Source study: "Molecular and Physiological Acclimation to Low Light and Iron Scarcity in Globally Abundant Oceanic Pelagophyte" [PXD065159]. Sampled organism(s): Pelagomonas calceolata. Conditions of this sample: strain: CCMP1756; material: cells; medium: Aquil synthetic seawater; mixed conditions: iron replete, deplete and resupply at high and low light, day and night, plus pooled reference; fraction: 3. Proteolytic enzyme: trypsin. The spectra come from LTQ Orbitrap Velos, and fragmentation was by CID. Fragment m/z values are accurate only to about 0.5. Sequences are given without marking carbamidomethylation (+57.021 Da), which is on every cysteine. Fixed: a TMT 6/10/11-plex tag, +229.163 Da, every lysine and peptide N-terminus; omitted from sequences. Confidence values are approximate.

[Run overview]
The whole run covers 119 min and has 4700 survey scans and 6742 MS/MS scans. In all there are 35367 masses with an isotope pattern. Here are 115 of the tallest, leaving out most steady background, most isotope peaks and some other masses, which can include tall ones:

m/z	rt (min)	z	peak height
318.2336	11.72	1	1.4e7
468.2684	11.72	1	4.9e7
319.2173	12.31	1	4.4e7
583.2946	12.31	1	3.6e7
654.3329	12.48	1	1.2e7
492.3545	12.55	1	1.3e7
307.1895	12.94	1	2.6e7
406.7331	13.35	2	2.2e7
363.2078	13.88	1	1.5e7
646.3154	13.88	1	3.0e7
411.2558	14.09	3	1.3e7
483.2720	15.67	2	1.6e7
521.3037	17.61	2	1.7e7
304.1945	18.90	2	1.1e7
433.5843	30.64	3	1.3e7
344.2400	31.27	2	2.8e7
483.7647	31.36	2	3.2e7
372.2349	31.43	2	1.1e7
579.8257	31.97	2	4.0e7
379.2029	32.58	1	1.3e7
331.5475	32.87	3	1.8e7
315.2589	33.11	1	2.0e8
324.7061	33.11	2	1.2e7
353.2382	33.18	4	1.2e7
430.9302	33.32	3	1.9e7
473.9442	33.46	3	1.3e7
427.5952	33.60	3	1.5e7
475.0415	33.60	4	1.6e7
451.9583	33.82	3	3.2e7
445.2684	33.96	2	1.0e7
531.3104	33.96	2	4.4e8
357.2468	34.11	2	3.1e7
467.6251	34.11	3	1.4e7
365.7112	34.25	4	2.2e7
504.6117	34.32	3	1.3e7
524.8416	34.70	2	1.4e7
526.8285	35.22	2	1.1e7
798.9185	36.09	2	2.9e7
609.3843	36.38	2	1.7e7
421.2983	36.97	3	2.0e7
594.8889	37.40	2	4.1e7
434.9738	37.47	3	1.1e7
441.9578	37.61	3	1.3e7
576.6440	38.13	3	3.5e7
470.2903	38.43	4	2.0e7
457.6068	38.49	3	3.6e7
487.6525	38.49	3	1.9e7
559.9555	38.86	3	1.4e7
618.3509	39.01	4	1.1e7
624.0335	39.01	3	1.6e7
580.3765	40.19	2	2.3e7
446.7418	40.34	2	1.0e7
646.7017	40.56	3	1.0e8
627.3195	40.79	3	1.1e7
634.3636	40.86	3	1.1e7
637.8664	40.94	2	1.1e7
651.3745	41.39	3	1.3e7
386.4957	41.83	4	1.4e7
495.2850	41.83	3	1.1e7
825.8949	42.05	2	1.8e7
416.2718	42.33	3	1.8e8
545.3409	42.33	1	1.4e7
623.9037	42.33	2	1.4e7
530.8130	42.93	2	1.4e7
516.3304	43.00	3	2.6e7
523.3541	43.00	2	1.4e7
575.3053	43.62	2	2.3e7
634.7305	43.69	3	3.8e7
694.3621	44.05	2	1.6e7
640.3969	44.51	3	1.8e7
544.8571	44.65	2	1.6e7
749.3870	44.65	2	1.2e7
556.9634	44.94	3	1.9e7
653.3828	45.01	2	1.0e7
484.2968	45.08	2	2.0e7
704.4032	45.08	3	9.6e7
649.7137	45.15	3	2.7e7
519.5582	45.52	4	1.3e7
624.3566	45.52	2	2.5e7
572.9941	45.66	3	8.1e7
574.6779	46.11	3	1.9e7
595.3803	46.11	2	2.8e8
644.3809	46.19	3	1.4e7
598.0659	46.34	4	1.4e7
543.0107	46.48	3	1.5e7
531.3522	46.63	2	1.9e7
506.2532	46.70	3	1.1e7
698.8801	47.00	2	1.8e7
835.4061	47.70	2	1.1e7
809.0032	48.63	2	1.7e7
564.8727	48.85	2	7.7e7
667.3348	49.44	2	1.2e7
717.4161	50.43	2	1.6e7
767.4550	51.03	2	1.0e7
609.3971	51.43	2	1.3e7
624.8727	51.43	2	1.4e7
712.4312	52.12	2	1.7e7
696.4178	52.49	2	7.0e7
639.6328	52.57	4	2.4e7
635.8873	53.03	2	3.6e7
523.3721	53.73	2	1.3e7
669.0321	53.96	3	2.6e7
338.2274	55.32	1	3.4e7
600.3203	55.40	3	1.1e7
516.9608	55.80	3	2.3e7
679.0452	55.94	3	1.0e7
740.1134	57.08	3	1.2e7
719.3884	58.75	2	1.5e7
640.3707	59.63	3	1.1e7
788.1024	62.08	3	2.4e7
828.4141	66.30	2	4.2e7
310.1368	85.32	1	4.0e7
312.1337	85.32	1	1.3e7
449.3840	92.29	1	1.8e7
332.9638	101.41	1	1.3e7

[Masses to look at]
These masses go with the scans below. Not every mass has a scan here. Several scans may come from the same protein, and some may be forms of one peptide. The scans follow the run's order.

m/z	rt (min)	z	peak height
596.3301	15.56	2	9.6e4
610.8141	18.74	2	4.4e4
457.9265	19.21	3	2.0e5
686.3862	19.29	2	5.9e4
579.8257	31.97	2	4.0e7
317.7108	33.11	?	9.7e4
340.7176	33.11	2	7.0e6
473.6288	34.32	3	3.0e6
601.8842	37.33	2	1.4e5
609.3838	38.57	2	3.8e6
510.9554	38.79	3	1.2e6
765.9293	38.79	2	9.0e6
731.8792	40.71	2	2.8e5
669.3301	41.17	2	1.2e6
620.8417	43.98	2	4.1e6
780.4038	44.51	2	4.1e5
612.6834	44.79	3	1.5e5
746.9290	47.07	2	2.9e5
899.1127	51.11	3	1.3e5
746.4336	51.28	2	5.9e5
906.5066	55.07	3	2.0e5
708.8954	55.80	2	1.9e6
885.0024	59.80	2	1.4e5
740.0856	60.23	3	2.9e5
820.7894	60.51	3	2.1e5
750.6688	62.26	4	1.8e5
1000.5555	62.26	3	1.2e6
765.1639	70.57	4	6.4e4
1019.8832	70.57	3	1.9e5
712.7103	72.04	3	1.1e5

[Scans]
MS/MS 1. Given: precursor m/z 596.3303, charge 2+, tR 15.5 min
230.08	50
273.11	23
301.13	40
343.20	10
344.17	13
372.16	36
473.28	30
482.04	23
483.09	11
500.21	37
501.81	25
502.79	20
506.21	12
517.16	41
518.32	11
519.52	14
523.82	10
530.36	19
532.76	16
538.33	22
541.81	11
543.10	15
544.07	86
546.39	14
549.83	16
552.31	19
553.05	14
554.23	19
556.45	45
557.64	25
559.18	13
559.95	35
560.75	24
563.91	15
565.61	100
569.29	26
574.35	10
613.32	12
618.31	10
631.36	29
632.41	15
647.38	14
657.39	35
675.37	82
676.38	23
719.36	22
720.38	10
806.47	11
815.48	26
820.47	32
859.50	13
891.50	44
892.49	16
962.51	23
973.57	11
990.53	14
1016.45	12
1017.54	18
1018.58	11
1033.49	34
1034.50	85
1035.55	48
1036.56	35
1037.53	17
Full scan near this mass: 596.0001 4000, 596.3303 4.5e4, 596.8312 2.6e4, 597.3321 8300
Peptide matches:
#1 AATTTPSGTR | 0.98
Source protein: Radical SAM core domain-containing protein (PECAL_6P01750, A0A8J2T1A9)
Ions assigned: 675.37 -> b5 | 556.45 -> b4-H2O | 891.50 -> y9 | 517.16 -> y5 | 301.13 -> b1 | 372.16 -> b2 | 657.39 -> b5-H2O | 820.47 -> y8 | 473.28 -> b3 | 676.38 -> b5 isotope | 273.11 -> a1 | 719.36 -> y7 | 1017.54 -> b9 | 892.49 -> y9 isotope | 546.39 -> a4 | 859.50 -> b7 | 344.17 -> a2 | 1018.58 -> b9 isotope | 518.32 -> y5 isotope | 720.38 -> y7 isotope | 618.31 -> y6 | 574.35 -> b4

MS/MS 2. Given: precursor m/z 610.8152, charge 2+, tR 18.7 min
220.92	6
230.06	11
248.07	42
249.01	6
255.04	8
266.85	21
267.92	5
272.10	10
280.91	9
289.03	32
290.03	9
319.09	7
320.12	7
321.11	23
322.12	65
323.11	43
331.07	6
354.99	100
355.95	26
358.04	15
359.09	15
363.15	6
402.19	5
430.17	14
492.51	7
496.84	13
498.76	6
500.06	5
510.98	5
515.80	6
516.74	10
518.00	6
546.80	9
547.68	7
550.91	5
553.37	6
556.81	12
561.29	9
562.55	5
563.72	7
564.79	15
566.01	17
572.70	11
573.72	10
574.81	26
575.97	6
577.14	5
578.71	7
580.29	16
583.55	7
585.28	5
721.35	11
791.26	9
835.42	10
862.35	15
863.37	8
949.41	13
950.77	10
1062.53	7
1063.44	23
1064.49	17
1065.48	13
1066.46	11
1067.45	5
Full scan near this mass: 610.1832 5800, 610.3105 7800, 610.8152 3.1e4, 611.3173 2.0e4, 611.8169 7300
Peptide matches:
#1 EAYQNNPR | 0.65
#2 other | 0.35
Source protein: Nodulation protein E (PCAL00307_LOCUS12065, A0A7S3ZWU6), if the peptide is right
Ions assigned: 359.09 -> b1 | 862.35 -> y7 | 430.17 -> b2 | 949.41 -> b6 | 721.35 -> b4 | 835.42 -> b5 | 272.10 -> y2 | 791.26 -> y6 | 255.04 -> y2-NH3 | 863.37 -> y7 isotope | 331.07 -> a1 | 402.19 -> a2 | 500.06 -> y4

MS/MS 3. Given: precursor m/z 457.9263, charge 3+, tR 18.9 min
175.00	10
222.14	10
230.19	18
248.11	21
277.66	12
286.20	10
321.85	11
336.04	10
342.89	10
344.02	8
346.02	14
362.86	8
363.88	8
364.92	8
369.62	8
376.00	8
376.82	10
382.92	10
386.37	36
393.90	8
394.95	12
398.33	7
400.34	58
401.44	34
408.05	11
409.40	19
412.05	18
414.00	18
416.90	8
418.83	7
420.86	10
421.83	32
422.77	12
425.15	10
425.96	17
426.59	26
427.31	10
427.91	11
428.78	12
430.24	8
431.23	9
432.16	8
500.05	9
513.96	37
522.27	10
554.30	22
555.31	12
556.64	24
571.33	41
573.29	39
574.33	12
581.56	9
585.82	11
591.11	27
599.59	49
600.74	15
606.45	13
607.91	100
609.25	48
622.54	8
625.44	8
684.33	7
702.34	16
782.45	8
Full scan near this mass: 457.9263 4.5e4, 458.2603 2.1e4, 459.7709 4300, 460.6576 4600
Peptide matches:
#1 GRQVEINNGR | 0.99
Source protein: Plastid light harvesting protein (PECAL_6P09510, A0A8J2X4R3)
Ions assigned: 400.34 -> b5(2+) | 599.59 -> b9(2+) | 571.33 -> b3 | 573.29 -> y5 | 513.96 -> b7(2+) | 554.30 -> b3-NH3 | 702.34 -> y6 | 346.02 -> y3 | 574.33 -> y5 isotope | 286.20 -> b3(2+) | 175.00 -> y1 | 222.14 -> b2(2+) | 782.45 -> b5-NH3 | 362.86 -> y9(3+) | 684.33 -> y6-H2O

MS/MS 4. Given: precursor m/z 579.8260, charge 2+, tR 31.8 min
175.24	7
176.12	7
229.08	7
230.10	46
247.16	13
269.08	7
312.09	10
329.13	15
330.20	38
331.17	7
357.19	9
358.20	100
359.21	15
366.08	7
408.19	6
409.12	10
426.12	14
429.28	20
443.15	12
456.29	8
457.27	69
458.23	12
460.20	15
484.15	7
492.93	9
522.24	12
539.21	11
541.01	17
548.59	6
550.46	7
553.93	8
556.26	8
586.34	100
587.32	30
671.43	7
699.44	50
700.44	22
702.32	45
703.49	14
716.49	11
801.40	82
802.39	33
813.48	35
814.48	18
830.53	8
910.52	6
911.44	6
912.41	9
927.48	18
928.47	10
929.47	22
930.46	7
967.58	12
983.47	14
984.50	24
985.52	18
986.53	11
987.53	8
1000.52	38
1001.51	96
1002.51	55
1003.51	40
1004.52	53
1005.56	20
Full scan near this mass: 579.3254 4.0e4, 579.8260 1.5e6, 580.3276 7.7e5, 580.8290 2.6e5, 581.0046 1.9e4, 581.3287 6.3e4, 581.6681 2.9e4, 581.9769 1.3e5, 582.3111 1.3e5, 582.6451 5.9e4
Against scan 3, the neutral mass is about 213.12 Da lighter. The peaks in common include that scan's y1 and y6. Moved by the same mass: scan 3's b3 to 358.20 (b1 here).
Peptide matches:
#1 QVEINNGR | 0.99
Source protein: Plastid light harvesting protein (PECAL_6P09510, A0A8J2X4R3)
Ions assigned: 358.20 -> b1 | 586.34 -> b3 | 801.40 -> y7 | 457.27 -> b2 | 699.44 -> b4 | 702.32 -> y6 | 330.20 -> a1 | 813.48 -> b5 | 802.39 -> y7 isotope | 587.32 -> b3 isotope | 984.50 -> b7 | 700.44 -> b4 isotope | 429.28 -> a2 | 985.52 -> b7 isotope | 814.48 -> b5 isotope | 927.48 -> b6 | 359.21 -> b1 isotope | 329.13 -> y3-NH3 | 460.20 -> y4 | 703.49 -> y6 isotope | 458.23 -> b2 isotope | 443.15 -> y4-NH3 | 967.58 -> b7-NH3 | 928.47 -> b6 isotope | 556.26 -> y5-NH3 | 671.43 -> a4 | 175.24 -> y1 | 910.52 -> b6-NH3

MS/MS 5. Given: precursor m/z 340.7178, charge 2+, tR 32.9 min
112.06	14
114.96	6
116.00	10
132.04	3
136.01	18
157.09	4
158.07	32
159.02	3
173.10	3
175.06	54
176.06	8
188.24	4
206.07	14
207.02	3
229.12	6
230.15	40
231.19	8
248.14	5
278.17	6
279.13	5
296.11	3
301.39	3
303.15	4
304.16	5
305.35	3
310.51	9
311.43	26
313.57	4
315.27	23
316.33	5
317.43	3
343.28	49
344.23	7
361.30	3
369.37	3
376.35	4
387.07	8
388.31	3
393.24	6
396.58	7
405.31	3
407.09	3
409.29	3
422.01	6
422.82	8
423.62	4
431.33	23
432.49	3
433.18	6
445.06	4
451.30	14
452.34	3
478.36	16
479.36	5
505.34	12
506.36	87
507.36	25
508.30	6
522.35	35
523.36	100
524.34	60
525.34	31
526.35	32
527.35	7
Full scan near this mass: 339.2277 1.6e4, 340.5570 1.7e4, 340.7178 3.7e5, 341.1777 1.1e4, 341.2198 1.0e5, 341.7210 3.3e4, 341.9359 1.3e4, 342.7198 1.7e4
Peptide matches: no confident match

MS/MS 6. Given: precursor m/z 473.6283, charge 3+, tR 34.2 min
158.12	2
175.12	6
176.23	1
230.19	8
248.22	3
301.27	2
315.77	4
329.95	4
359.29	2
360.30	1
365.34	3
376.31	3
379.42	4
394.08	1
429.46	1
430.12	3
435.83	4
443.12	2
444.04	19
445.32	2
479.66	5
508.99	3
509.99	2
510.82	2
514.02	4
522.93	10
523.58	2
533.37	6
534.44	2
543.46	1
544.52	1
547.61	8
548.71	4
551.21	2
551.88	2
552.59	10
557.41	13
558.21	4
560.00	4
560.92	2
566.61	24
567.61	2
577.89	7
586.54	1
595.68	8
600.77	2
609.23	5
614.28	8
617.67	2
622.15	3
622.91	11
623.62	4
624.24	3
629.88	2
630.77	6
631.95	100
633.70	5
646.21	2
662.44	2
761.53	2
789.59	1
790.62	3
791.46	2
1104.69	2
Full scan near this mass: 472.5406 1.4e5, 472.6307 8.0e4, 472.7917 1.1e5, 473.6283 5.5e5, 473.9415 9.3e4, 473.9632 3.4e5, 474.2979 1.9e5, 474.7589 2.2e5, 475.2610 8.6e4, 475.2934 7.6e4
Peptide matches:
#1 AKVEASSLR | 0.99
Source protein: Radial spoke head protein 4 homolog A (PECAL_4P09070, A0A8J2WN04)
Ions assigned: 566.61 -> b7(2+) | 444.04 -> b4(2+) | 557.41 -> b7-H2O(2+) | 622.91 -> b8(2+) | 522.93 -> b6(2+) | 175.12 -> y1 | 533.37 -> y5 | 560.00 -> y8(2+) | 329.95 -> b2(2+) | 379.42 -> b3(2+) | 301.27 -> b1 | 534.44 -> y5 isotope

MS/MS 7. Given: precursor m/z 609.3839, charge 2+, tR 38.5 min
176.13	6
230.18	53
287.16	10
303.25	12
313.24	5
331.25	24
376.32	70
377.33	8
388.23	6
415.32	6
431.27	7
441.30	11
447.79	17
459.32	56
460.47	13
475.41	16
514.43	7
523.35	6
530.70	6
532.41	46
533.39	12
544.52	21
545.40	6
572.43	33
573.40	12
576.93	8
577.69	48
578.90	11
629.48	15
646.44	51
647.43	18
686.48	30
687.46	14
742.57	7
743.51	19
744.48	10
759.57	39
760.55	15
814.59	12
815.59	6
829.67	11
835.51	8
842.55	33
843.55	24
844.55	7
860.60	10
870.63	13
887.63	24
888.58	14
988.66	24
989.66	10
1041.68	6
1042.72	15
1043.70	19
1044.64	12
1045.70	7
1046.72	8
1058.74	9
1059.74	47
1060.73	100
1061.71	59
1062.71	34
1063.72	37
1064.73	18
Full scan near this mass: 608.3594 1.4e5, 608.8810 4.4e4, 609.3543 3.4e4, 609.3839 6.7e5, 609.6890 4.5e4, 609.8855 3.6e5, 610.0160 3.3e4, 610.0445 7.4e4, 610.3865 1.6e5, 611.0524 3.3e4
Peptide matches:
#1 TQLNGVK | 0.99
Source protein: 30S ribosomal protein S2, chloroplastic (PCAL00307_LOCUS2043, A0A7S4E367)
Ions assigned: 376.32 -> y1 | 459.32 -> b2 | 646.44 -> y4 | 532.41 -> y3 | 759.57 -> y5 | 572.43 -> b3 | 842.55 -> b6 | 686.48 -> b4 | 331.25 -> b1 | 887.63 -> y6 | 544.52 -> a3 | 743.51 -> b5 | 647.43 -> y4 isotope | 475.41 -> y2 | 760.55 -> y5 isotope | 629.48 -> y4-NH3 | 687.46 -> b4 isotope | 888.58 -> y6 isotope | 460.47 -> b2 isotope | 814.59 -> a6 | 573.40 -> b3 isotope | 533.39 -> y3 isotope | 303.25 -> a1 | 441.30 -> b2-H2O | 744.48 -> b5 isotope | 377.33 -> y1 isotope | 514.43 -> y3-H2O | 431.27 -> a2 | 742.57 -> y5-NH3

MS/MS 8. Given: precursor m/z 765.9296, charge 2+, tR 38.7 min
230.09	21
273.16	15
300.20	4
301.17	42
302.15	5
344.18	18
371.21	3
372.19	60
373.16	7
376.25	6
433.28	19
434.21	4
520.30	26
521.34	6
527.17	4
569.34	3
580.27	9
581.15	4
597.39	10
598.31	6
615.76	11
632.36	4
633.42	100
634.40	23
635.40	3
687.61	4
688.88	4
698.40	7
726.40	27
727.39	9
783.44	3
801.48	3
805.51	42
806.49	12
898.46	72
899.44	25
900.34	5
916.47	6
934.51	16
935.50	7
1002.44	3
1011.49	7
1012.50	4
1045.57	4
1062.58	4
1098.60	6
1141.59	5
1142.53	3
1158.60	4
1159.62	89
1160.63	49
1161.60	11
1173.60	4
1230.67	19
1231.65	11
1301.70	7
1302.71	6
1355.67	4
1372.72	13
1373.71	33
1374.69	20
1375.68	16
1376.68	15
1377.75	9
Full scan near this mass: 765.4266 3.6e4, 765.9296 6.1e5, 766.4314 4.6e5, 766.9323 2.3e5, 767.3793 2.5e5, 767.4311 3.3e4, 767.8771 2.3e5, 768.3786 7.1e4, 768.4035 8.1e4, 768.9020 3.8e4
Peptide matches:
#1 AAPQEGDLSGK | 0.99
Source protein: Enoyl-[acyl-carrier-protein] reductase (NADH) (PECAL_2P14450, A0A8J2SJX8)
Ions assigned: 633.42 -> y4 | 1159.62 -> y9 | 898.46 -> b7 | 372.19 -> b2 | 1160.63 -> y9 isotope | 805.51 -> y6 | 301.17 -> b1 | 726.40 -> b5 | 520.30 -> y3 | 899.44 -> b7 isotope | 634.40 -> y4 isotope | 433.28 -> y2 | 1230.67 -> y10 | 344.18 -> a2 | 934.51 -> y7 | 273.16 -> a1 | 806.49 -> y6 isotope | 1231.65 -> y10 isotope | 615.76 -> y10(2+) | 597.39 -> b4 | 580.27 -> b4-NH3 or y9(2+) | 727.39 -> b5 isotope | 1011.49 -> b8 | 698.40 -> a5 | 935.50 -> y7 isotope | 373.16 -> b2 isotope | 376.25 -> y1 | 1098.60 -> b9 | 916.47 -> y7-H2O | 521.34 -> y3 isotope | 1141.59 -> y9-H2O | 1045.57 -> y8-NH3 | 1012.50 -> b8 isotope | 1062.58 -> y8 | 434.21 -> y2 isotope | 569.34 -> a4 | 783.44 -> b6

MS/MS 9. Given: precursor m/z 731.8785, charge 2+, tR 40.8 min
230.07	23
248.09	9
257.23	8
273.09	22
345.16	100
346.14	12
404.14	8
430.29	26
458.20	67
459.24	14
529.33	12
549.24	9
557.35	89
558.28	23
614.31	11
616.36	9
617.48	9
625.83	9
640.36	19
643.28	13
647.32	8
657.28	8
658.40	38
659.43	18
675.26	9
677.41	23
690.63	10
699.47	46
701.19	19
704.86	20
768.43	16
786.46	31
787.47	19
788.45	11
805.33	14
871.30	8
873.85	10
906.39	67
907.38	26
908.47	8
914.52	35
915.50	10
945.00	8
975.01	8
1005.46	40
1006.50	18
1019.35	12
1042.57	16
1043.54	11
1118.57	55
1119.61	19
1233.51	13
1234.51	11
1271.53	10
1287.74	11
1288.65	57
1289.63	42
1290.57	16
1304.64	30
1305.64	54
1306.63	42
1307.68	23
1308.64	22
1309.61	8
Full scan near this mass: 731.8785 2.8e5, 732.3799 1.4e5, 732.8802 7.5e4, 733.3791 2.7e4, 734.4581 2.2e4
Peptide matches:
#1 DLVTQQQMDR | 0.99
Source protein: CobW C-terminal domain-containing protein (PECAL_3P15180, A0A8J2SRV0)
Ions assigned: 345.16 -> b1 | 557.35 -> b3 | 906.39 -> y7 | 458.20 -> b2 | 1288.65 -> b9 | 1118.57 -> y9 | 1289.63 -> b9 isotope | 1005.46 -> y8 | 658.40 -> b4 | 914.52 -> b6 | 786.46 -> b5 | 430.29 -> a2 | 907.38 -> y7 isotope | 677.41 -> y5 | 558.28 -> b3 isotope | 273.09 -> y2-NH3 | 640.36 -> b4-H2O | 1119.61 -> y9 isotope | 787.47 -> b5 isotope | 1006.50 -> y8 isotope | 659.43 -> b4 isotope | 768.43 -> b5-H2O | 1042.57 -> b7 | 805.33 -> y6 | 459.24 -> b2 isotope | 529.33 -> a3 | 1043.54 -> b7 isotope | 1271.53 -> b9-NH3 | 915.50 -> b6 isotope | 549.24 -> y4 | 404.14 -> y3-NH3

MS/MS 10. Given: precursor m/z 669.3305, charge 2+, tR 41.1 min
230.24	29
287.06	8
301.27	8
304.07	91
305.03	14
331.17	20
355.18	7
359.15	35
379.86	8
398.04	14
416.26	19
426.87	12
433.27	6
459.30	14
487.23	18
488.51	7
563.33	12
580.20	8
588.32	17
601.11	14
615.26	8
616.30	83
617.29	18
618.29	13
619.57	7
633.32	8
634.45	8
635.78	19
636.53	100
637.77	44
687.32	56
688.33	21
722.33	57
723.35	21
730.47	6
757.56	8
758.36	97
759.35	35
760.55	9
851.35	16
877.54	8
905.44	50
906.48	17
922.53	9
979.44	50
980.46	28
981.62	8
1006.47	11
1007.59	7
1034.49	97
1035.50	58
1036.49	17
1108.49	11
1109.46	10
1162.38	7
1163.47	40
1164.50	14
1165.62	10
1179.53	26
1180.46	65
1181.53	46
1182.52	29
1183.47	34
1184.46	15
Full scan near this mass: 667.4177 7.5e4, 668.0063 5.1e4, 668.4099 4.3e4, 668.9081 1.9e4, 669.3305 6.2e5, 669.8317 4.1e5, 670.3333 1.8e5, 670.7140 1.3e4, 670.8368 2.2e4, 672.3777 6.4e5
Peptide matches:
#1 EGAEAAFEER | 0.99
Source protein: ABM domain-containing protein (PECAL_4P16510, A0A8J2SP85)
Ions assigned: 1034.49 -> b8 | 758.36 -> b6 | 304.07 -> y2 | 616.30 -> b4 | 1035.50 -> b8 isotope | 722.33 -> y6 | 687.32 -> b5 | 979.44 -> y9 | 905.44 -> b7 | 1163.47 -> b9 | 759.35 -> b6 isotope | 359.15 -> b1 | 980.46 -> y9 isotope | 723.35 -> y6 isotope | 688.33 -> b5 isotope | 331.17 -> a1 | 416.26 -> b2 | 487.23 -> b3 | 617.29 -> b4 isotope | 906.48 -> b7 isotope | 588.32 -> a4 | 851.35 -> y7 | 1164.50 -> b9 isotope | 459.30 -> a3 | 1006.47 -> a8 | 922.53 -> y8 | 633.32 -> y5-H2O | 287.06 -> y2-NH3 | 580.20 -> y4 | 433.27 -> y3 | 730.47 -> a6

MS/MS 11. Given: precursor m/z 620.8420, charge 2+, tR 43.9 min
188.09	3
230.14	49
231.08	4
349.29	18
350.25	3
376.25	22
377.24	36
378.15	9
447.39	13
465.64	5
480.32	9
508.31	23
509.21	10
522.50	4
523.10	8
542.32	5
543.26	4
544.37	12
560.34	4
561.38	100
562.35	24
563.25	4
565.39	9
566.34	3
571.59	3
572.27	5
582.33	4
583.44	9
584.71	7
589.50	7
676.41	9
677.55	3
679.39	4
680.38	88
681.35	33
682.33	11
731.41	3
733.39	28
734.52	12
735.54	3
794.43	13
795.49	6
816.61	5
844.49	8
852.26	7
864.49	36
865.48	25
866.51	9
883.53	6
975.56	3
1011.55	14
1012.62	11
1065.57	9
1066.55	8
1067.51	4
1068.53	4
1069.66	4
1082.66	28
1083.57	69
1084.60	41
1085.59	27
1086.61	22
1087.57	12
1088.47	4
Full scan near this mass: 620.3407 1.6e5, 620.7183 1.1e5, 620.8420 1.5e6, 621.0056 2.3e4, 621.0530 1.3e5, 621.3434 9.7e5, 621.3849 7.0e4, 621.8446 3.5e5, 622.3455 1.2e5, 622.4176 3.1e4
Peptide matches:
#1 FMGDNAK | 0.99
Source protein: Nodulation protein E (PCAL00307_LOCUS12065, A0A7S3ZWU6)
Ions assigned: 561.38 -> y3 | 680.38 -> b4 | 864.49 -> y6 | 377.24 -> b1 | 681.35 -> b4 isotope | 733.39 -> y5 | 865.48 -> b6 | 562.35 -> y3 isotope | 508.31 -> b2 | 376.25 -> y1 | 349.29 -> a1 | 794.43 -> b5 | 447.39 -> y2 | 734.52 -> y5 isotope | 544.37 -> y3-NH3 | 509.21 -> b2 isotope | 480.32 -> a2 | 565.39 -> b3 | 676.41 -> y4 | 866.51 -> b6 isotope | 378.15 -> b1 isotope | 795.49 -> b5 isotope | 677.55 -> y4 isotope | 566.34 -> b3 isotope

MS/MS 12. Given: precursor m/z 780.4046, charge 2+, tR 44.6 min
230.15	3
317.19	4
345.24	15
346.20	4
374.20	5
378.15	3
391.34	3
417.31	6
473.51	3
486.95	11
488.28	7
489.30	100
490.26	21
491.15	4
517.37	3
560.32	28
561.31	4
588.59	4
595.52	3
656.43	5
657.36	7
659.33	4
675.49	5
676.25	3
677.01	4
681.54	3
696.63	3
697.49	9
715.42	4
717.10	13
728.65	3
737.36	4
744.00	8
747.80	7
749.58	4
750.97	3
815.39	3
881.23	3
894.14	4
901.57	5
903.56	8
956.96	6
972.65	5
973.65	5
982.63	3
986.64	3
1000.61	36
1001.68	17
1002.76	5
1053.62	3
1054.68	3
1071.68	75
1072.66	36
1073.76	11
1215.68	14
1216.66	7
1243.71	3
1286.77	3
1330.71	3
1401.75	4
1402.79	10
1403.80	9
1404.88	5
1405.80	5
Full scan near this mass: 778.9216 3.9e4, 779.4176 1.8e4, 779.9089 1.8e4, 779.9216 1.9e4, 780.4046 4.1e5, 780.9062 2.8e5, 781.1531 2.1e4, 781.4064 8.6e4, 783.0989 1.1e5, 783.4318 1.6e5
Peptide matches:
#1 SGDAPPFAAGDAVR | 0.99
Source protein: Uncharacterized protein (PCAL00307_LOCUS9444, A0A7S3ZU15)
Ions assigned: 489.30 -> b3 | 1071.68 -> y11 | 1072.66 -> y11 isotope | 1000.61 -> y10 | 560.32 -> b4 | 490.26 -> b3 isotope | 1001.68 -> y10 isotope | 345.24 -> y3 | 1215.68 -> b11 | 903.56 -> y9 | 1216.66 -> b11 isotope | 657.36 -> b5 | 901.57 -> b7 | 374.20 -> b2 | 972.65 -> b8 | 561.31 -> b4 isotope | 659.33 -> y7 | 317.19 -> b1 | 982.63 -> y10-H2O | 1286.77 -> b12 | 1054.68 -> y11-NH3 | 1053.62 -> y11-H2O | 1243.71 -> y13 | 517.37 -> y5

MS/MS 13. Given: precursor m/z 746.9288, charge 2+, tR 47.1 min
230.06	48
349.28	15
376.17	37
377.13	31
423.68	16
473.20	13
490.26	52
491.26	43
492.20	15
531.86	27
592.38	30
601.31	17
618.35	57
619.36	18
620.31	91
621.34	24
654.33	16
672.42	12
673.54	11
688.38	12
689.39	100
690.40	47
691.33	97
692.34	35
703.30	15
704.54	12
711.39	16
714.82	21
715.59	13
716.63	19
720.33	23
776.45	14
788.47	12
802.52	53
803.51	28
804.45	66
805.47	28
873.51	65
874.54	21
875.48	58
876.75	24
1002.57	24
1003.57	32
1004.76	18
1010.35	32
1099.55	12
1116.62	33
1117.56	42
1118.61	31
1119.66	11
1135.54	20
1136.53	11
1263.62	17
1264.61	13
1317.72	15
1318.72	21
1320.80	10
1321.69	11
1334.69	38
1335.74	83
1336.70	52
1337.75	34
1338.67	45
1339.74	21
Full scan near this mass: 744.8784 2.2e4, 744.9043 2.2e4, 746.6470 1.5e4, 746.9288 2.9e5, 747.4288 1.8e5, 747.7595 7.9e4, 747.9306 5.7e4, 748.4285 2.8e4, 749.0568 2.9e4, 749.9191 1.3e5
Peptide matches:
#1 FNEALAQNK | 0.99
Source protein: ODAD1 central coiled coil region domain-containing protein (PECAL_2P21330, A0A8J2SL25)
Ions assigned: 689.39 -> y4 | 691.33 -> b4 | 620.31 -> b3 | 804.45 -> b5 | 873.51 -> y6 | 875.48 -> b6 | 618.35 -> y3 | 802.52 -> y5 | 490.26 -> y2 | 690.40 -> y4 isotope | 1117.56 -> b8 | 376.17 -> y1 | 692.34 -> b4 isotope | 1116.62 -> y8 | 1003.57 -> b7 | 1118.61 -> b8 isotope | 592.38 -> a3 | 805.47 -> b5 isotope | 803.51 -> y5 isotope | 1002.57 -> y7 | 621.34 -> b3 isotope | 874.54 -> y6 isotope | 619.36 -> y3 isotope | 1004.76 -> b7 isotope | 601.31 -> y3-NH3 | 349.28 -> a1 | 776.45 -> a5 | 473.20 -> b2-H2O | 672.42 -> y4-NH3 | 1099.55 -> b8-H2O or y8-NH3

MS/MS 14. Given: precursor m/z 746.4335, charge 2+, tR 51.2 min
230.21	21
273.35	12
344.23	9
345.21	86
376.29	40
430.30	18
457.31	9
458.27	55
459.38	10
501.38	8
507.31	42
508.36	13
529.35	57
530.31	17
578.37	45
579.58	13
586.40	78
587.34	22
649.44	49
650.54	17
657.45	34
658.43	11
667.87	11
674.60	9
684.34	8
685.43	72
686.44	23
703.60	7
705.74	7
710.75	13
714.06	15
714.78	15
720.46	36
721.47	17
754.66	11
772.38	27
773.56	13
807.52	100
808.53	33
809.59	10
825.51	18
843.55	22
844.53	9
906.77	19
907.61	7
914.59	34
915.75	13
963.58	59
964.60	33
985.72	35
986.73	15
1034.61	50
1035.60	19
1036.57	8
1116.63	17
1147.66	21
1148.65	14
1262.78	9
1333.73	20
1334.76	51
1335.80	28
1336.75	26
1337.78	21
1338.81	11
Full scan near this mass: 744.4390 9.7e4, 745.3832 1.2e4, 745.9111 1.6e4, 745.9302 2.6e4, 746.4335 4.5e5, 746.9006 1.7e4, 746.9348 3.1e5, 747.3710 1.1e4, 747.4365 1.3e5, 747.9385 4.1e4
Peptide matches:
#1 DLAGVSAAAMK | 0.99
Source protein: Triosephosphate isomerase (PCAL00307_LOCUS16106, A0A6S8WGI4)
Ions assigned: 807.52 -> y6 | 345.21 -> b1 | 586.40 -> b4 | 685.43 -> b5 | 963.58 -> y8 | 529.35 -> b3 | 458.27 -> b2 | 1034.61 -> y9 | 649.44 -> y4 | 578.37 -> y3 | 507.31 -> y2 | 376.29 -> y1 | 720.46 -> y5 | 985.72 -> b9 | 914.59 -> b8 | 964.60 -> y8 isotope | 808.53 -> y6 isotope | 772.38 -> b6 | 686.44 -> b5 isotope | 843.55 -> b7 | 587.34 -> b4 isotope | 1147.66 -> y10 | 1035.60 -> y9 isotope | 430.30 -> a2 | 825.51 -> b7-H2O | 530.31 -> b3 isotope | 721.47 -> y5 isotope | 1116.63 -> b10 | 650.54 -> y4 isotope | 986.73 -> b9 isotope | 1148.65 -> y10 isotope | 508.36 -> y2 isotope | 915.75 -> b8 isotope | 773.56 -> b6 isotope | 459.38 -> b2 isotope | 844.53 -> b7 isotope | 501.38 -> a3 | 703.60 -> y5-NH3

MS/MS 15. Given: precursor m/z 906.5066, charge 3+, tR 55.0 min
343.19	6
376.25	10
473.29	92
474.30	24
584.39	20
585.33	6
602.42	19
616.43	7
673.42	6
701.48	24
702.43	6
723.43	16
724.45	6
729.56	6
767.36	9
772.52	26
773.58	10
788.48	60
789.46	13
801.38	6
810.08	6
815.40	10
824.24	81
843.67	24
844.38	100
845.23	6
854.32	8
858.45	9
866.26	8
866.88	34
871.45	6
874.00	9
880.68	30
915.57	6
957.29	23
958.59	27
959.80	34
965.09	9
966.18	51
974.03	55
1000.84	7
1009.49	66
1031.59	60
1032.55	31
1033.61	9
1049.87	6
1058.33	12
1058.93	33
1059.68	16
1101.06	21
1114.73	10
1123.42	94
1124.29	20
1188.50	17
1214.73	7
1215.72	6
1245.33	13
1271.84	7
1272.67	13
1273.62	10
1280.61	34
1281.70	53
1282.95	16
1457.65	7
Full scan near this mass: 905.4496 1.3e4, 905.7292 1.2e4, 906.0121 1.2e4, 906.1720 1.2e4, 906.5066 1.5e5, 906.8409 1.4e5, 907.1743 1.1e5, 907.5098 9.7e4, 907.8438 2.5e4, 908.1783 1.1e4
Peptide matches:
#1 LGSSVDQDGKSNIWAVEPK | 0.99
Source protein: Uncharacterized protein (PCAL00307_LOCUS5535, A0A7S3ZQ21)
Ions assigned: 844.38 -> y11(2+) | 1123.42 -> b17(2+) | 473.29 -> y2 | 824.24 -> b12(2+) | 1009.49 -> b15(2+) | 788.48 -> b6 | 1031.59 -> b8 | 1058.93 -> b16(2+) | 1032.55 -> b8 isotope | 880.68 -> b13(2+) | 958.59 -> y6 | 772.52 -> y5 | 701.48 -> y4 | 474.30 -> y2 isotope | 584.39 -> y3-H2O | 602.42 -> y3 | 1188.50 -> y18(2+) | 723.43 -> b10(2+) | 789.46 -> b6 isotope | 1272.67 -> y9 | 773.58 -> y5 isotope | 1273.62 -> y9 isotope | 376.25 -> y1 | 343.19 -> b1 | 585.33 -> y3-H2O isotope | 702.43 -> y4 isotope | 871.45 -> b13-H2O(2+) | 673.42 -> b5

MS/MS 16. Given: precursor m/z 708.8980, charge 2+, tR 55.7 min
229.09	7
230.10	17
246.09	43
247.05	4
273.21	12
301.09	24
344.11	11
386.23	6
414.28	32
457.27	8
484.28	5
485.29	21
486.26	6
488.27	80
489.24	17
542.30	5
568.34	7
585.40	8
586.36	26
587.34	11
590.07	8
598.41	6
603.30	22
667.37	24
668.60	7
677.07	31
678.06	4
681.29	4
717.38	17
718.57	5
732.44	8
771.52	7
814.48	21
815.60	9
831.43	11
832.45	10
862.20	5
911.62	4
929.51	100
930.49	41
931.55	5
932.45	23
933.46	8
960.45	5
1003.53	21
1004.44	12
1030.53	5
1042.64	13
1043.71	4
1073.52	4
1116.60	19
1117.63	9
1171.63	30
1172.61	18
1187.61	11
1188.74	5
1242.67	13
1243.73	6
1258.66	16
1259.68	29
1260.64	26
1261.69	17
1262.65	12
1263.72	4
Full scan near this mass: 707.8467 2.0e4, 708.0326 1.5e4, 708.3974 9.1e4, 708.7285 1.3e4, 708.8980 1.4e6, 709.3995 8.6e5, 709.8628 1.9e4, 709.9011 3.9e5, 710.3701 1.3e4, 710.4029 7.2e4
Peptide matches:
#1 ALATVEDLEAR | 0.99
Source protein: ATP-dependent protease subunit HslV (PCAL00307_LOCUS5571, A0A7S4E4R6)
Ions assigned: 929.51 -> b7 | 488.27 -> y4 | 246.09 -> y2 | 930.49 -> b7 isotope | 414.28 -> b2 | 1171.63 -> b9 | 586.36 -> b4 | 667.37 -> b5-H2O | 301.09 -> b1 | 932.45 -> y8 | 603.30 -> y5 | 1003.53 -> y9 | 814.48 -> b6 | 485.29 -> b3 | 1116.60 -> y10 | 1172.61 -> b9 isotope | 489.24 -> y4 isotope | 1242.67 -> b10 | 1042.64 -> b8 | 273.21 -> a1 | 1004.44 -> y9 isotope | 587.34 -> b4 isotope | 831.43 -> y7 | 1117.63 -> y10 isotope | 815.60 -> b6 isotope | 933.46 -> y8 isotope | 457.27 -> a3 | 732.44 -> y6 | 568.34 -> b4-H2O | 229.09 -> y2-NH3 | 486.26 -> b3 isotope | 1243.73 -> b10 isotope | 386.23 -> a2 | 911.62 -> b7-H2O | 1043.71 -> b8 isotope

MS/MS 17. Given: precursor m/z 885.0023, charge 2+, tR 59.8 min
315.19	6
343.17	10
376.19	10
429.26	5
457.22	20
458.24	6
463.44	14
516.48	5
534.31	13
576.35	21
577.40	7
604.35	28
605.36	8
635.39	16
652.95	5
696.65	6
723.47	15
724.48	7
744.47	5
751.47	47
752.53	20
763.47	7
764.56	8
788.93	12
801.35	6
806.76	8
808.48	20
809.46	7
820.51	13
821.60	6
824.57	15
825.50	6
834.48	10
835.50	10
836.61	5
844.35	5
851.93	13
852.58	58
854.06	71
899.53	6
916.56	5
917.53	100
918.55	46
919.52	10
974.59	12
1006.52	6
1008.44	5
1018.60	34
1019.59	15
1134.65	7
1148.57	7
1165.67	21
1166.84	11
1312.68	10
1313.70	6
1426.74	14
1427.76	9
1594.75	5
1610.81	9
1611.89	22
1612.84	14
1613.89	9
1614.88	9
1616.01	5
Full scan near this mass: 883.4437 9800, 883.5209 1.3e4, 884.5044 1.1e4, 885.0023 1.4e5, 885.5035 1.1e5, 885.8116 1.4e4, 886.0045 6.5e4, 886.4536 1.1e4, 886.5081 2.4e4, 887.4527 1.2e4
Peptide matches:
#1 LNFFTPGQTASK | 0.99
Source protein: FACT complex subunit (PECAL_5P09550, A0A8J2SZB0)
Ions assigned: 917.53 -> y7 | 852.58 -> b5 | 751.47 -> b4 | 918.55 -> y7 isotope | 1018.60 -> y8 | 604.35 -> b3 | 576.35 -> a3 | 1165.67 -> y9 | 457.22 -> b2 | 752.53 -> b4 isotope | 635.39 -> y4 | 824.57 -> a5 | 1019.59 -> y8 isotope | 723.47 -> a4 | 1426.74 -> y11 | 463.44 -> y2 | 820.51 -> y6 | 534.31 -> y3 | 1166.84 -> y9 isotope | 376.19 -> y1 | 834.48 -> b5-H2O | 1312.68 -> y10 | 343.17 -> b1 | 1427.76 -> y11 isotope | 605.36 -> b3 isotope | 1148.57 -> y9-NH3 | 763.47 -> y5 | 1134.65 -> b8 | 458.24 -> b2 isotope | 1313.70 -> y10 isotope | 821.60 -> y6 isotope | 899.53 -> y7-H2O | 315.19 -> a1 | 1006.52 -> b7 | 516.48 -> y3-H2O | 429.26 -> a2

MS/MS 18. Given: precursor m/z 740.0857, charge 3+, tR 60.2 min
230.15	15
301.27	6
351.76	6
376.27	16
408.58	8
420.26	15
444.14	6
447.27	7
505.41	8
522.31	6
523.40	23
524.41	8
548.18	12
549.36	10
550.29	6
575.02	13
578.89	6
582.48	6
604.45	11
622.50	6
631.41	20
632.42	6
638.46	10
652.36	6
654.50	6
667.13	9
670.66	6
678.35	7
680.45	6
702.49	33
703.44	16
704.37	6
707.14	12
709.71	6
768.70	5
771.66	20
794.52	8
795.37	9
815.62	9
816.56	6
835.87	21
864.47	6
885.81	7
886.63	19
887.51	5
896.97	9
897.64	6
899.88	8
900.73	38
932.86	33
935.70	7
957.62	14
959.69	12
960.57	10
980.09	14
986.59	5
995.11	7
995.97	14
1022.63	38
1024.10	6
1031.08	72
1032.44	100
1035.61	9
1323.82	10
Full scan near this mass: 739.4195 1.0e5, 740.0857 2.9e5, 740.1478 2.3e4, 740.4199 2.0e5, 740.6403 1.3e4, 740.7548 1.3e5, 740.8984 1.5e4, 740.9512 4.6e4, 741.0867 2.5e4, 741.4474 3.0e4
Peptide matches:
#1 AGGSEALAALLKEEASSR | 0.99
Source protein: DHHA2 domain-containing protein (PECAL_1P26740, A0A8J2SH53)
Ions assigned: 1022.63 -> b17(2+) | 702.49 -> b6 or y11(2+) | 835.87 -> b13(2+) | 631.41 -> b5 or y9(2+) | 886.63 -> b8 | 420.26 -> y4 | 957.62 -> b9 | 575.02 -> y8(2+) | 959.69 -> y17(2+) | 549.36 -> y5 | 667.13 -> y10(2+) | 815.62 -> b7 | 1035.61 -> y7 | 794.52 -> y13(2+) | 678.35 -> y6 | 935.70 -> b15(2+) | 622.50 -> y9-H2O(2+) | 301.27 -> b1 | 816.56 -> b7 isotope | 887.51 -> b8 isotope

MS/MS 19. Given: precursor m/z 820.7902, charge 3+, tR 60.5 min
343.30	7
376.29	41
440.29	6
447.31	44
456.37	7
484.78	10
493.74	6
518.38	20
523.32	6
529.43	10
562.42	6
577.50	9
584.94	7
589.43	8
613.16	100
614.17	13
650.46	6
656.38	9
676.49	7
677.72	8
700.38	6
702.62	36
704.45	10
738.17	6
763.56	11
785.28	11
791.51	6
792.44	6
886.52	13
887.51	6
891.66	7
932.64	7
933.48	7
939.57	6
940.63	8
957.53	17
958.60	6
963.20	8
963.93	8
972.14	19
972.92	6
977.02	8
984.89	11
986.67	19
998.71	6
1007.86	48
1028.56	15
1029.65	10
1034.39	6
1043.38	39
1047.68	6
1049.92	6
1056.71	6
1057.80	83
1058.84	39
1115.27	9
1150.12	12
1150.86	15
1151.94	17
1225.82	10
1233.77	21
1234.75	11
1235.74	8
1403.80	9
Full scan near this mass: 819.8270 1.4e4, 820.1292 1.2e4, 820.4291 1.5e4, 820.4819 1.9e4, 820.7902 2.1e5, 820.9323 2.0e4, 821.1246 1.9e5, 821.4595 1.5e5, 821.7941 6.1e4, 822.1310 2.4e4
Peptide matches:
#1 LISLGTTAAPASTDLDDAAAK | 0.99
Source protein: factor independent urate hydroxylase (PCAL00307_LOCUS15535, A0A7S4A0H2)
Ions assigned: 613.16 -> b11(2+) | 1057.80 -> b9 | 1007.86 -> b19(2+) | 447.31 -> y2 | 376.29 -> y1 | 1058.84 -> b9 isotope | 1043.38 -> b20(2+) | 702.62 -> y12(2+) | 518.38 -> y3 | 986.67 -> b8 | 972.14 -> b18(2+) | 704.45 -> y5 | 529.43 -> b9(2+) | 1225.82 -> b11 | 1403.80 -> y12 | 589.43 -> y4 | 963.20 -> b18-H2O(2+) | 456.37 -> b2 | 932.64 -> y7 | 343.30 -> b1 | 738.17 -> y13(2+) | 998.71 -> b19-H2O(2+) | 1047.68 -> y8

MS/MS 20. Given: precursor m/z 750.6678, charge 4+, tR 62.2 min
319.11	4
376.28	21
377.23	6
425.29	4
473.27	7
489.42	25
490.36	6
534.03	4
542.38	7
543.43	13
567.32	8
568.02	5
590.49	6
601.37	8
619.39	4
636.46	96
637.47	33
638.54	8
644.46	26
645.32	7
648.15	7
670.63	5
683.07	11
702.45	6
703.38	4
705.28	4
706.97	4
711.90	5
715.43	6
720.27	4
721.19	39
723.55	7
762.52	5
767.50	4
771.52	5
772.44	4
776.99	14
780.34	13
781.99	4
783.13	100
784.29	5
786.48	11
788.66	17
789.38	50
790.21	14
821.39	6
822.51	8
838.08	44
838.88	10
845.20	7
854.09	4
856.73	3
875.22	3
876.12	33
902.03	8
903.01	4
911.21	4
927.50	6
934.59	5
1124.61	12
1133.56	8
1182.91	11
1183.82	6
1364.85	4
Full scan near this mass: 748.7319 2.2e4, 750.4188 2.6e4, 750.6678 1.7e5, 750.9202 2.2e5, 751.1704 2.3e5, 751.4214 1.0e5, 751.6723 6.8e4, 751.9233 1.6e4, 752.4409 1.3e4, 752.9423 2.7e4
Peptide matches:
#1 TVLTPDNYDDLTQDKSVFIK | 0.99
Source protein: Thioredoxin domain-containing protein (PECAL_3P21060, A0A8J2WY28)
Ions assigned: 636.46 -> y3 | 789.38 -> b12(2+) | 637.47 -> y3 isotope | 644.46 -> b4 | 489.42 -> y2 | 376.28 -> y1 | 543.43 -> b3 | 780.34 -> b12-H2O(2+) or y16-H2O(3+) | 786.48 -> y16(3+) | 1182.91 -> b17(2+) | 567.32 -> b8(2+) | 902.03 -> b14-H2O(2+) | 822.51 -> y5 | 1133.56 -> b8 | 723.55 -> b5-H2O | 645.32 -> b4 isotope | 590.49 -> y6(2+) | 490.36 -> y2 isotope | 377.23 -> y1 isotope | 762.52 -> y9(2+) | 619.39 -> y3-NH3 | 911.21 -> b14(2+)

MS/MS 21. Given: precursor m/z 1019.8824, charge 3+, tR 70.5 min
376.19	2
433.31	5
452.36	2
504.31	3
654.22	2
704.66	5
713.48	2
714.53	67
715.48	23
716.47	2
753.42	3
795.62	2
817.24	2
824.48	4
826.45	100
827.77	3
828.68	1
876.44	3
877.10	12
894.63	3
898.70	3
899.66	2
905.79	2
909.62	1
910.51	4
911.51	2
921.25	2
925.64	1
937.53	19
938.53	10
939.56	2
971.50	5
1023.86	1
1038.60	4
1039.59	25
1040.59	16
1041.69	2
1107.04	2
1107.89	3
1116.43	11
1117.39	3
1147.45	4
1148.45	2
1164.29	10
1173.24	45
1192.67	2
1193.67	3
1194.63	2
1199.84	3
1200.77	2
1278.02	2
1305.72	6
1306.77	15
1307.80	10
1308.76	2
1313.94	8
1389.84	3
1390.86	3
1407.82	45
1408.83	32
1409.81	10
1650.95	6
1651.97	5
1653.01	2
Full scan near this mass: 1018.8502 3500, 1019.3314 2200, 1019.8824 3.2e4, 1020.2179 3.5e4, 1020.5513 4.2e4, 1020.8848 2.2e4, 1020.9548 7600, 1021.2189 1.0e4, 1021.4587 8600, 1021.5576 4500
Peptide matches:
#1 LPYSGYEPGLTPPEQWDAIPLAGK | 0.99
Source protein: Plastid light harvesting protein (PECAL_6P09510, A0A8J2X4R3)
Ions assigned: 826.45 -> y13(2+) | 714.53 -> y5 | 1407.82 -> b11 | 1408.83 -> b11 isotope | 1039.59 -> b7 | 715.48 -> y5 isotope | 1040.59 -> b7 isotope | 1306.77 -> b10 | 1116.43 -> b18(2+) | 1307.80 -> b10 isotope | 1650.95 -> y13 | 433.31 -> y2 | 1651.97 -> y13 isotope | 910.51 -> b6 | 1193.67 -> b9 | 898.70 -> y7 | 1389.84 -> b11-H2O | 1390.86 -> b11-H2O isotope | 876.44 -> y14(2+) | 1199.84 -> y9 | 504.31 -> y3 | 911.51 -> b6 isotope | 376.19 -> y1 | 899.66 -> y7 isotope | 921.25 -> b15-H2O(2+) | 1200.77 -> y9 isotope | 1194.63 -> b9 isotope

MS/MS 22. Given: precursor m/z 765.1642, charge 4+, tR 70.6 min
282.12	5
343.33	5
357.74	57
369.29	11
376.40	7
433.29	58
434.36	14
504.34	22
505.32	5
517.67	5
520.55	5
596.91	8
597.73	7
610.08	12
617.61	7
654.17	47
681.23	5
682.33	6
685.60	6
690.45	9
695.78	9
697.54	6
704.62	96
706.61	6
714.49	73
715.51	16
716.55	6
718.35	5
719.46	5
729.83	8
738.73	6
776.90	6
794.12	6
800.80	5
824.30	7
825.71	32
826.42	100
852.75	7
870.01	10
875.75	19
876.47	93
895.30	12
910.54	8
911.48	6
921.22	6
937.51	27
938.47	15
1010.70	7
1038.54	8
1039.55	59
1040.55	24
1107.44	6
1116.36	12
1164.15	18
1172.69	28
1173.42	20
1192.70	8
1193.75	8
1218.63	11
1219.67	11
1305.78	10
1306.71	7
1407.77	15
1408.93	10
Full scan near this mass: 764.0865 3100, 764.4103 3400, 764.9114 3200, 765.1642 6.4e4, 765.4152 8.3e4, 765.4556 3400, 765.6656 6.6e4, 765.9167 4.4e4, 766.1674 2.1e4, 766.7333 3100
The same neutral mass as scan 21, in a different charge state and at about the same time. The peaks in common include that scan's b11, b18(2+), y1, y2, y3, y5, y13(2+) and y14(2+).
Peptide matches:
#1 LPYSGYEPGLTPPEQWDAIPLAGK | 0.99
Source protein: Plastid light harvesting protein (PECAL_6P09510, A0A8J2X4R3)
Ions assigned: 826.42 -> y13(2+) | 704.62 -> b11(2+) | 876.47 -> y14(2+) | 714.49 -> y5 | 1039.55 -> b7 | 433.29 -> y2 | 357.74 -> y5(2+) | 1172.69 -> b19(2+) | 1040.55 -> b7 isotope | 504.34 -> y3 | 715.51 -> y5 isotope | 1407.77 -> b11 | 434.36 -> y2 isotope | 1116.36 -> b18(2+) | 1408.93 -> b11 isotope | 690.45 -> b4 | 1193.75 -> b9 | 910.54 -> b6 | 376.40 -> y1 | 1306.71 -> b10 | 697.54 -> y5-NH3 | 911.48 -> b6 isotope | 343.33 -> b1 | 505.32 -> y3 isotope

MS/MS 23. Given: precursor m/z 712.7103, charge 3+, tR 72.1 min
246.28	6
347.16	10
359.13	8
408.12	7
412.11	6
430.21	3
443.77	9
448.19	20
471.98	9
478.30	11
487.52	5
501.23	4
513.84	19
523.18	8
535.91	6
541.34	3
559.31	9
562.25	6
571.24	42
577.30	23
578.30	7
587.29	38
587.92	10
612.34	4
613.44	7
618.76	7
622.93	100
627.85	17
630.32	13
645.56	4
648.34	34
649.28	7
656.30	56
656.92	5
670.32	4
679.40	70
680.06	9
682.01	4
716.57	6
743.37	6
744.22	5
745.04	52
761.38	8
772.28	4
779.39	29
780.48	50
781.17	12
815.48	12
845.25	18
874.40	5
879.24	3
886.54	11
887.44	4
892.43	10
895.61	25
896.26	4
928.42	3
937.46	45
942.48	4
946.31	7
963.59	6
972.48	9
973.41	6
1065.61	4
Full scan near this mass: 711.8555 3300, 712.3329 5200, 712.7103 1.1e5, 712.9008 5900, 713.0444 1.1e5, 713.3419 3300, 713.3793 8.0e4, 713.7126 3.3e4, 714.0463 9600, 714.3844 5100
Peptide matches:
#1 SLASGAVASAEALMAETTAR | 0.99
Source protein: Band 7 domain-containing protein (PCAL00307_LOCUS12943, A0A7S3ZXV6)
Ions assigned: 622.93 -> b12(2+) | 679.40 -> b13(2+) | 745.04 -> b14(2+) | 780.48 -> b15(2+) | 587.29 -> b11(2+) | 648.34 -> y6 | 779.39 -> y7 | 895.61 -> b17(2+) | 577.30 -> y5 | 448.19 -> y4 | 513.84 -> b10-H2O(2+) | 845.25 -> b16(2+) or y18-H2O(2+) | 630.32 -> y6-H2O | 815.48 -> b7 | 886.54 -> b8 | 347.16 -> y3 | 892.43 -> y8 | 443.77 -> b8(2+) | 972.48 -> b19-H2O(2+) | 559.31 -> y5-H2O | 761.38 -> y7-H2O | 649.28 -> y6 isotope | 963.59 -> y9 | 246.28 -> y2 | 874.40 -> y8-H2O | 887.44 -> b8 isotope | 501.23 -> b3

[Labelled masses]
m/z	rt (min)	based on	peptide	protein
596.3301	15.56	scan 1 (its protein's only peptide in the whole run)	AATTTPSGTR	Radical SAM core domain-containing protein (A0A8J2T1A9) (rests on one peptide)
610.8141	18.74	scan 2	EAYQNNPR (uncertain)	Nodulation protein E (A0A7S3ZWU6), if the peptide is right
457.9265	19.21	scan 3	GRQVEINNGR	Plastid light harvesting protein (A0A8J2X4R3)
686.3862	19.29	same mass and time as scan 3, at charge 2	GRQVEINNGR	Plastid light harvesting protein (A0A8J2X4R3)
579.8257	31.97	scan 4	QVEINNGR	Plastid light harvesting protein (A0A8J2X4R3)
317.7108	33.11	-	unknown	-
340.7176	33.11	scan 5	unknown	-
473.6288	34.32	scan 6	AKVEASSLR	Radial spoke head protein 4 homolog A (A0A8J2WN04)
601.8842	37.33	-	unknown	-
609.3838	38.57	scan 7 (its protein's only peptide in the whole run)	TQLNGVK	30S ribosomal protein S2, chloroplastic (A0A7S4E367) (rests on one peptide)
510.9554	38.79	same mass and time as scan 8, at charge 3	AAPQEGDLSGK	Enoyl-[acyl-carrier-protein] reductase (NADH) (A0A8J2SJX8)
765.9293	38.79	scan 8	AAPQEGDLSGK	Enoyl-[acyl-carrier-protein] reductase (NADH) (A0A8J2SJX8)
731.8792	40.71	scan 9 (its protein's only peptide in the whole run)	DLVTQQQMDR	CobW C-terminal domain-containing protein (A0A8J2SRV0) (rests on one peptide)
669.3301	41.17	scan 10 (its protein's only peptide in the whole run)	EGAEAAFEER	ABM domain-containing protein (A0A8J2SP85) (rests on one peptide)
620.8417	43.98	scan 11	FMGDNAK	Nodulation protein E (A0A7S3ZWU6)
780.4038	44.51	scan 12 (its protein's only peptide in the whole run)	SGDAPPFAAGDAVR	Uncharacterized protein (A0A7S3ZU15) (rests on one peptide)
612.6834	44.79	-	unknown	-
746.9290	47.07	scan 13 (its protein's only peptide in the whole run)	FNEALAQNK	ODAD1 central coiled coil region domain-containing protein (A0A8J2SL25) (rests on one peptide)
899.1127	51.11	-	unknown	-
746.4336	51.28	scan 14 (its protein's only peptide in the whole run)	DLAGVSAAAMK	Triosephosphate isomerase (A0A6S8WGI4) (rests on one peptide)
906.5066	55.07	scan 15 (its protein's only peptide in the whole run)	LGSSVDQDGKSNIWAVEPK	Uncharacterized protein (A0A7S3ZQ21) (rests on one peptide)
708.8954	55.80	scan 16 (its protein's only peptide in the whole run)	ALATVEDLEAR	ATP-dependent protease subunit HslV (A0A7S4E4R6) (rests on one peptide)
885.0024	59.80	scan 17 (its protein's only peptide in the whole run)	LNFFTPGQTASK	FACT complex subunit (A0A8J2SZB0) (rests on one peptide)
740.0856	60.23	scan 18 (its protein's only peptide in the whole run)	AGGSEALAALLKEEASSR	DHHA2 domain-containing protein (A0A8J2SH53) (rests on one peptide)
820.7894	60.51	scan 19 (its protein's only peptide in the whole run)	LISLGTTAAPASTDLDDAAAK	factor independent urate hydroxylase (A0A7S4A0H2) (rests on one peptide)
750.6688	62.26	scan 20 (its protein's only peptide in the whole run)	TVLTPDNYDDLTQDKSVFIK	Thioredoxin domain-containing protein (A0A8J2WY28) (rests on one peptide)
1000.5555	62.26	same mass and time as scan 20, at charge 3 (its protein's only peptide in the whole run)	TVLTPDNYDDLTQDKSVFIK	Thioredoxin domain-containing protein (A0A8J2WY28) (rests on one peptide)
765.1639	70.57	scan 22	LPYSGYEPGLTPPEQWDAIPLAGK	Plastid light harvesting protein (A0A8J2X4R3)
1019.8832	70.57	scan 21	LPYSGYEPGLTPPEQWDAIPLAGK	Plastid light harvesting protein (A0A8J2X4R3)
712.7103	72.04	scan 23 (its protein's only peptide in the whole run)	SLASGAVASAEALMAETTAR	Band 7 domain-containing protein (A0A7S3ZXV6) (rests on one peptide)

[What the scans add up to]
- Scans 3, 4, 21 and 22: 3 peptides of Plastid light harvesting protein (PECAL_6P09510, A0A8J2X4R3). These scans cover residues 107-130 and 190-199 of its 276 residues.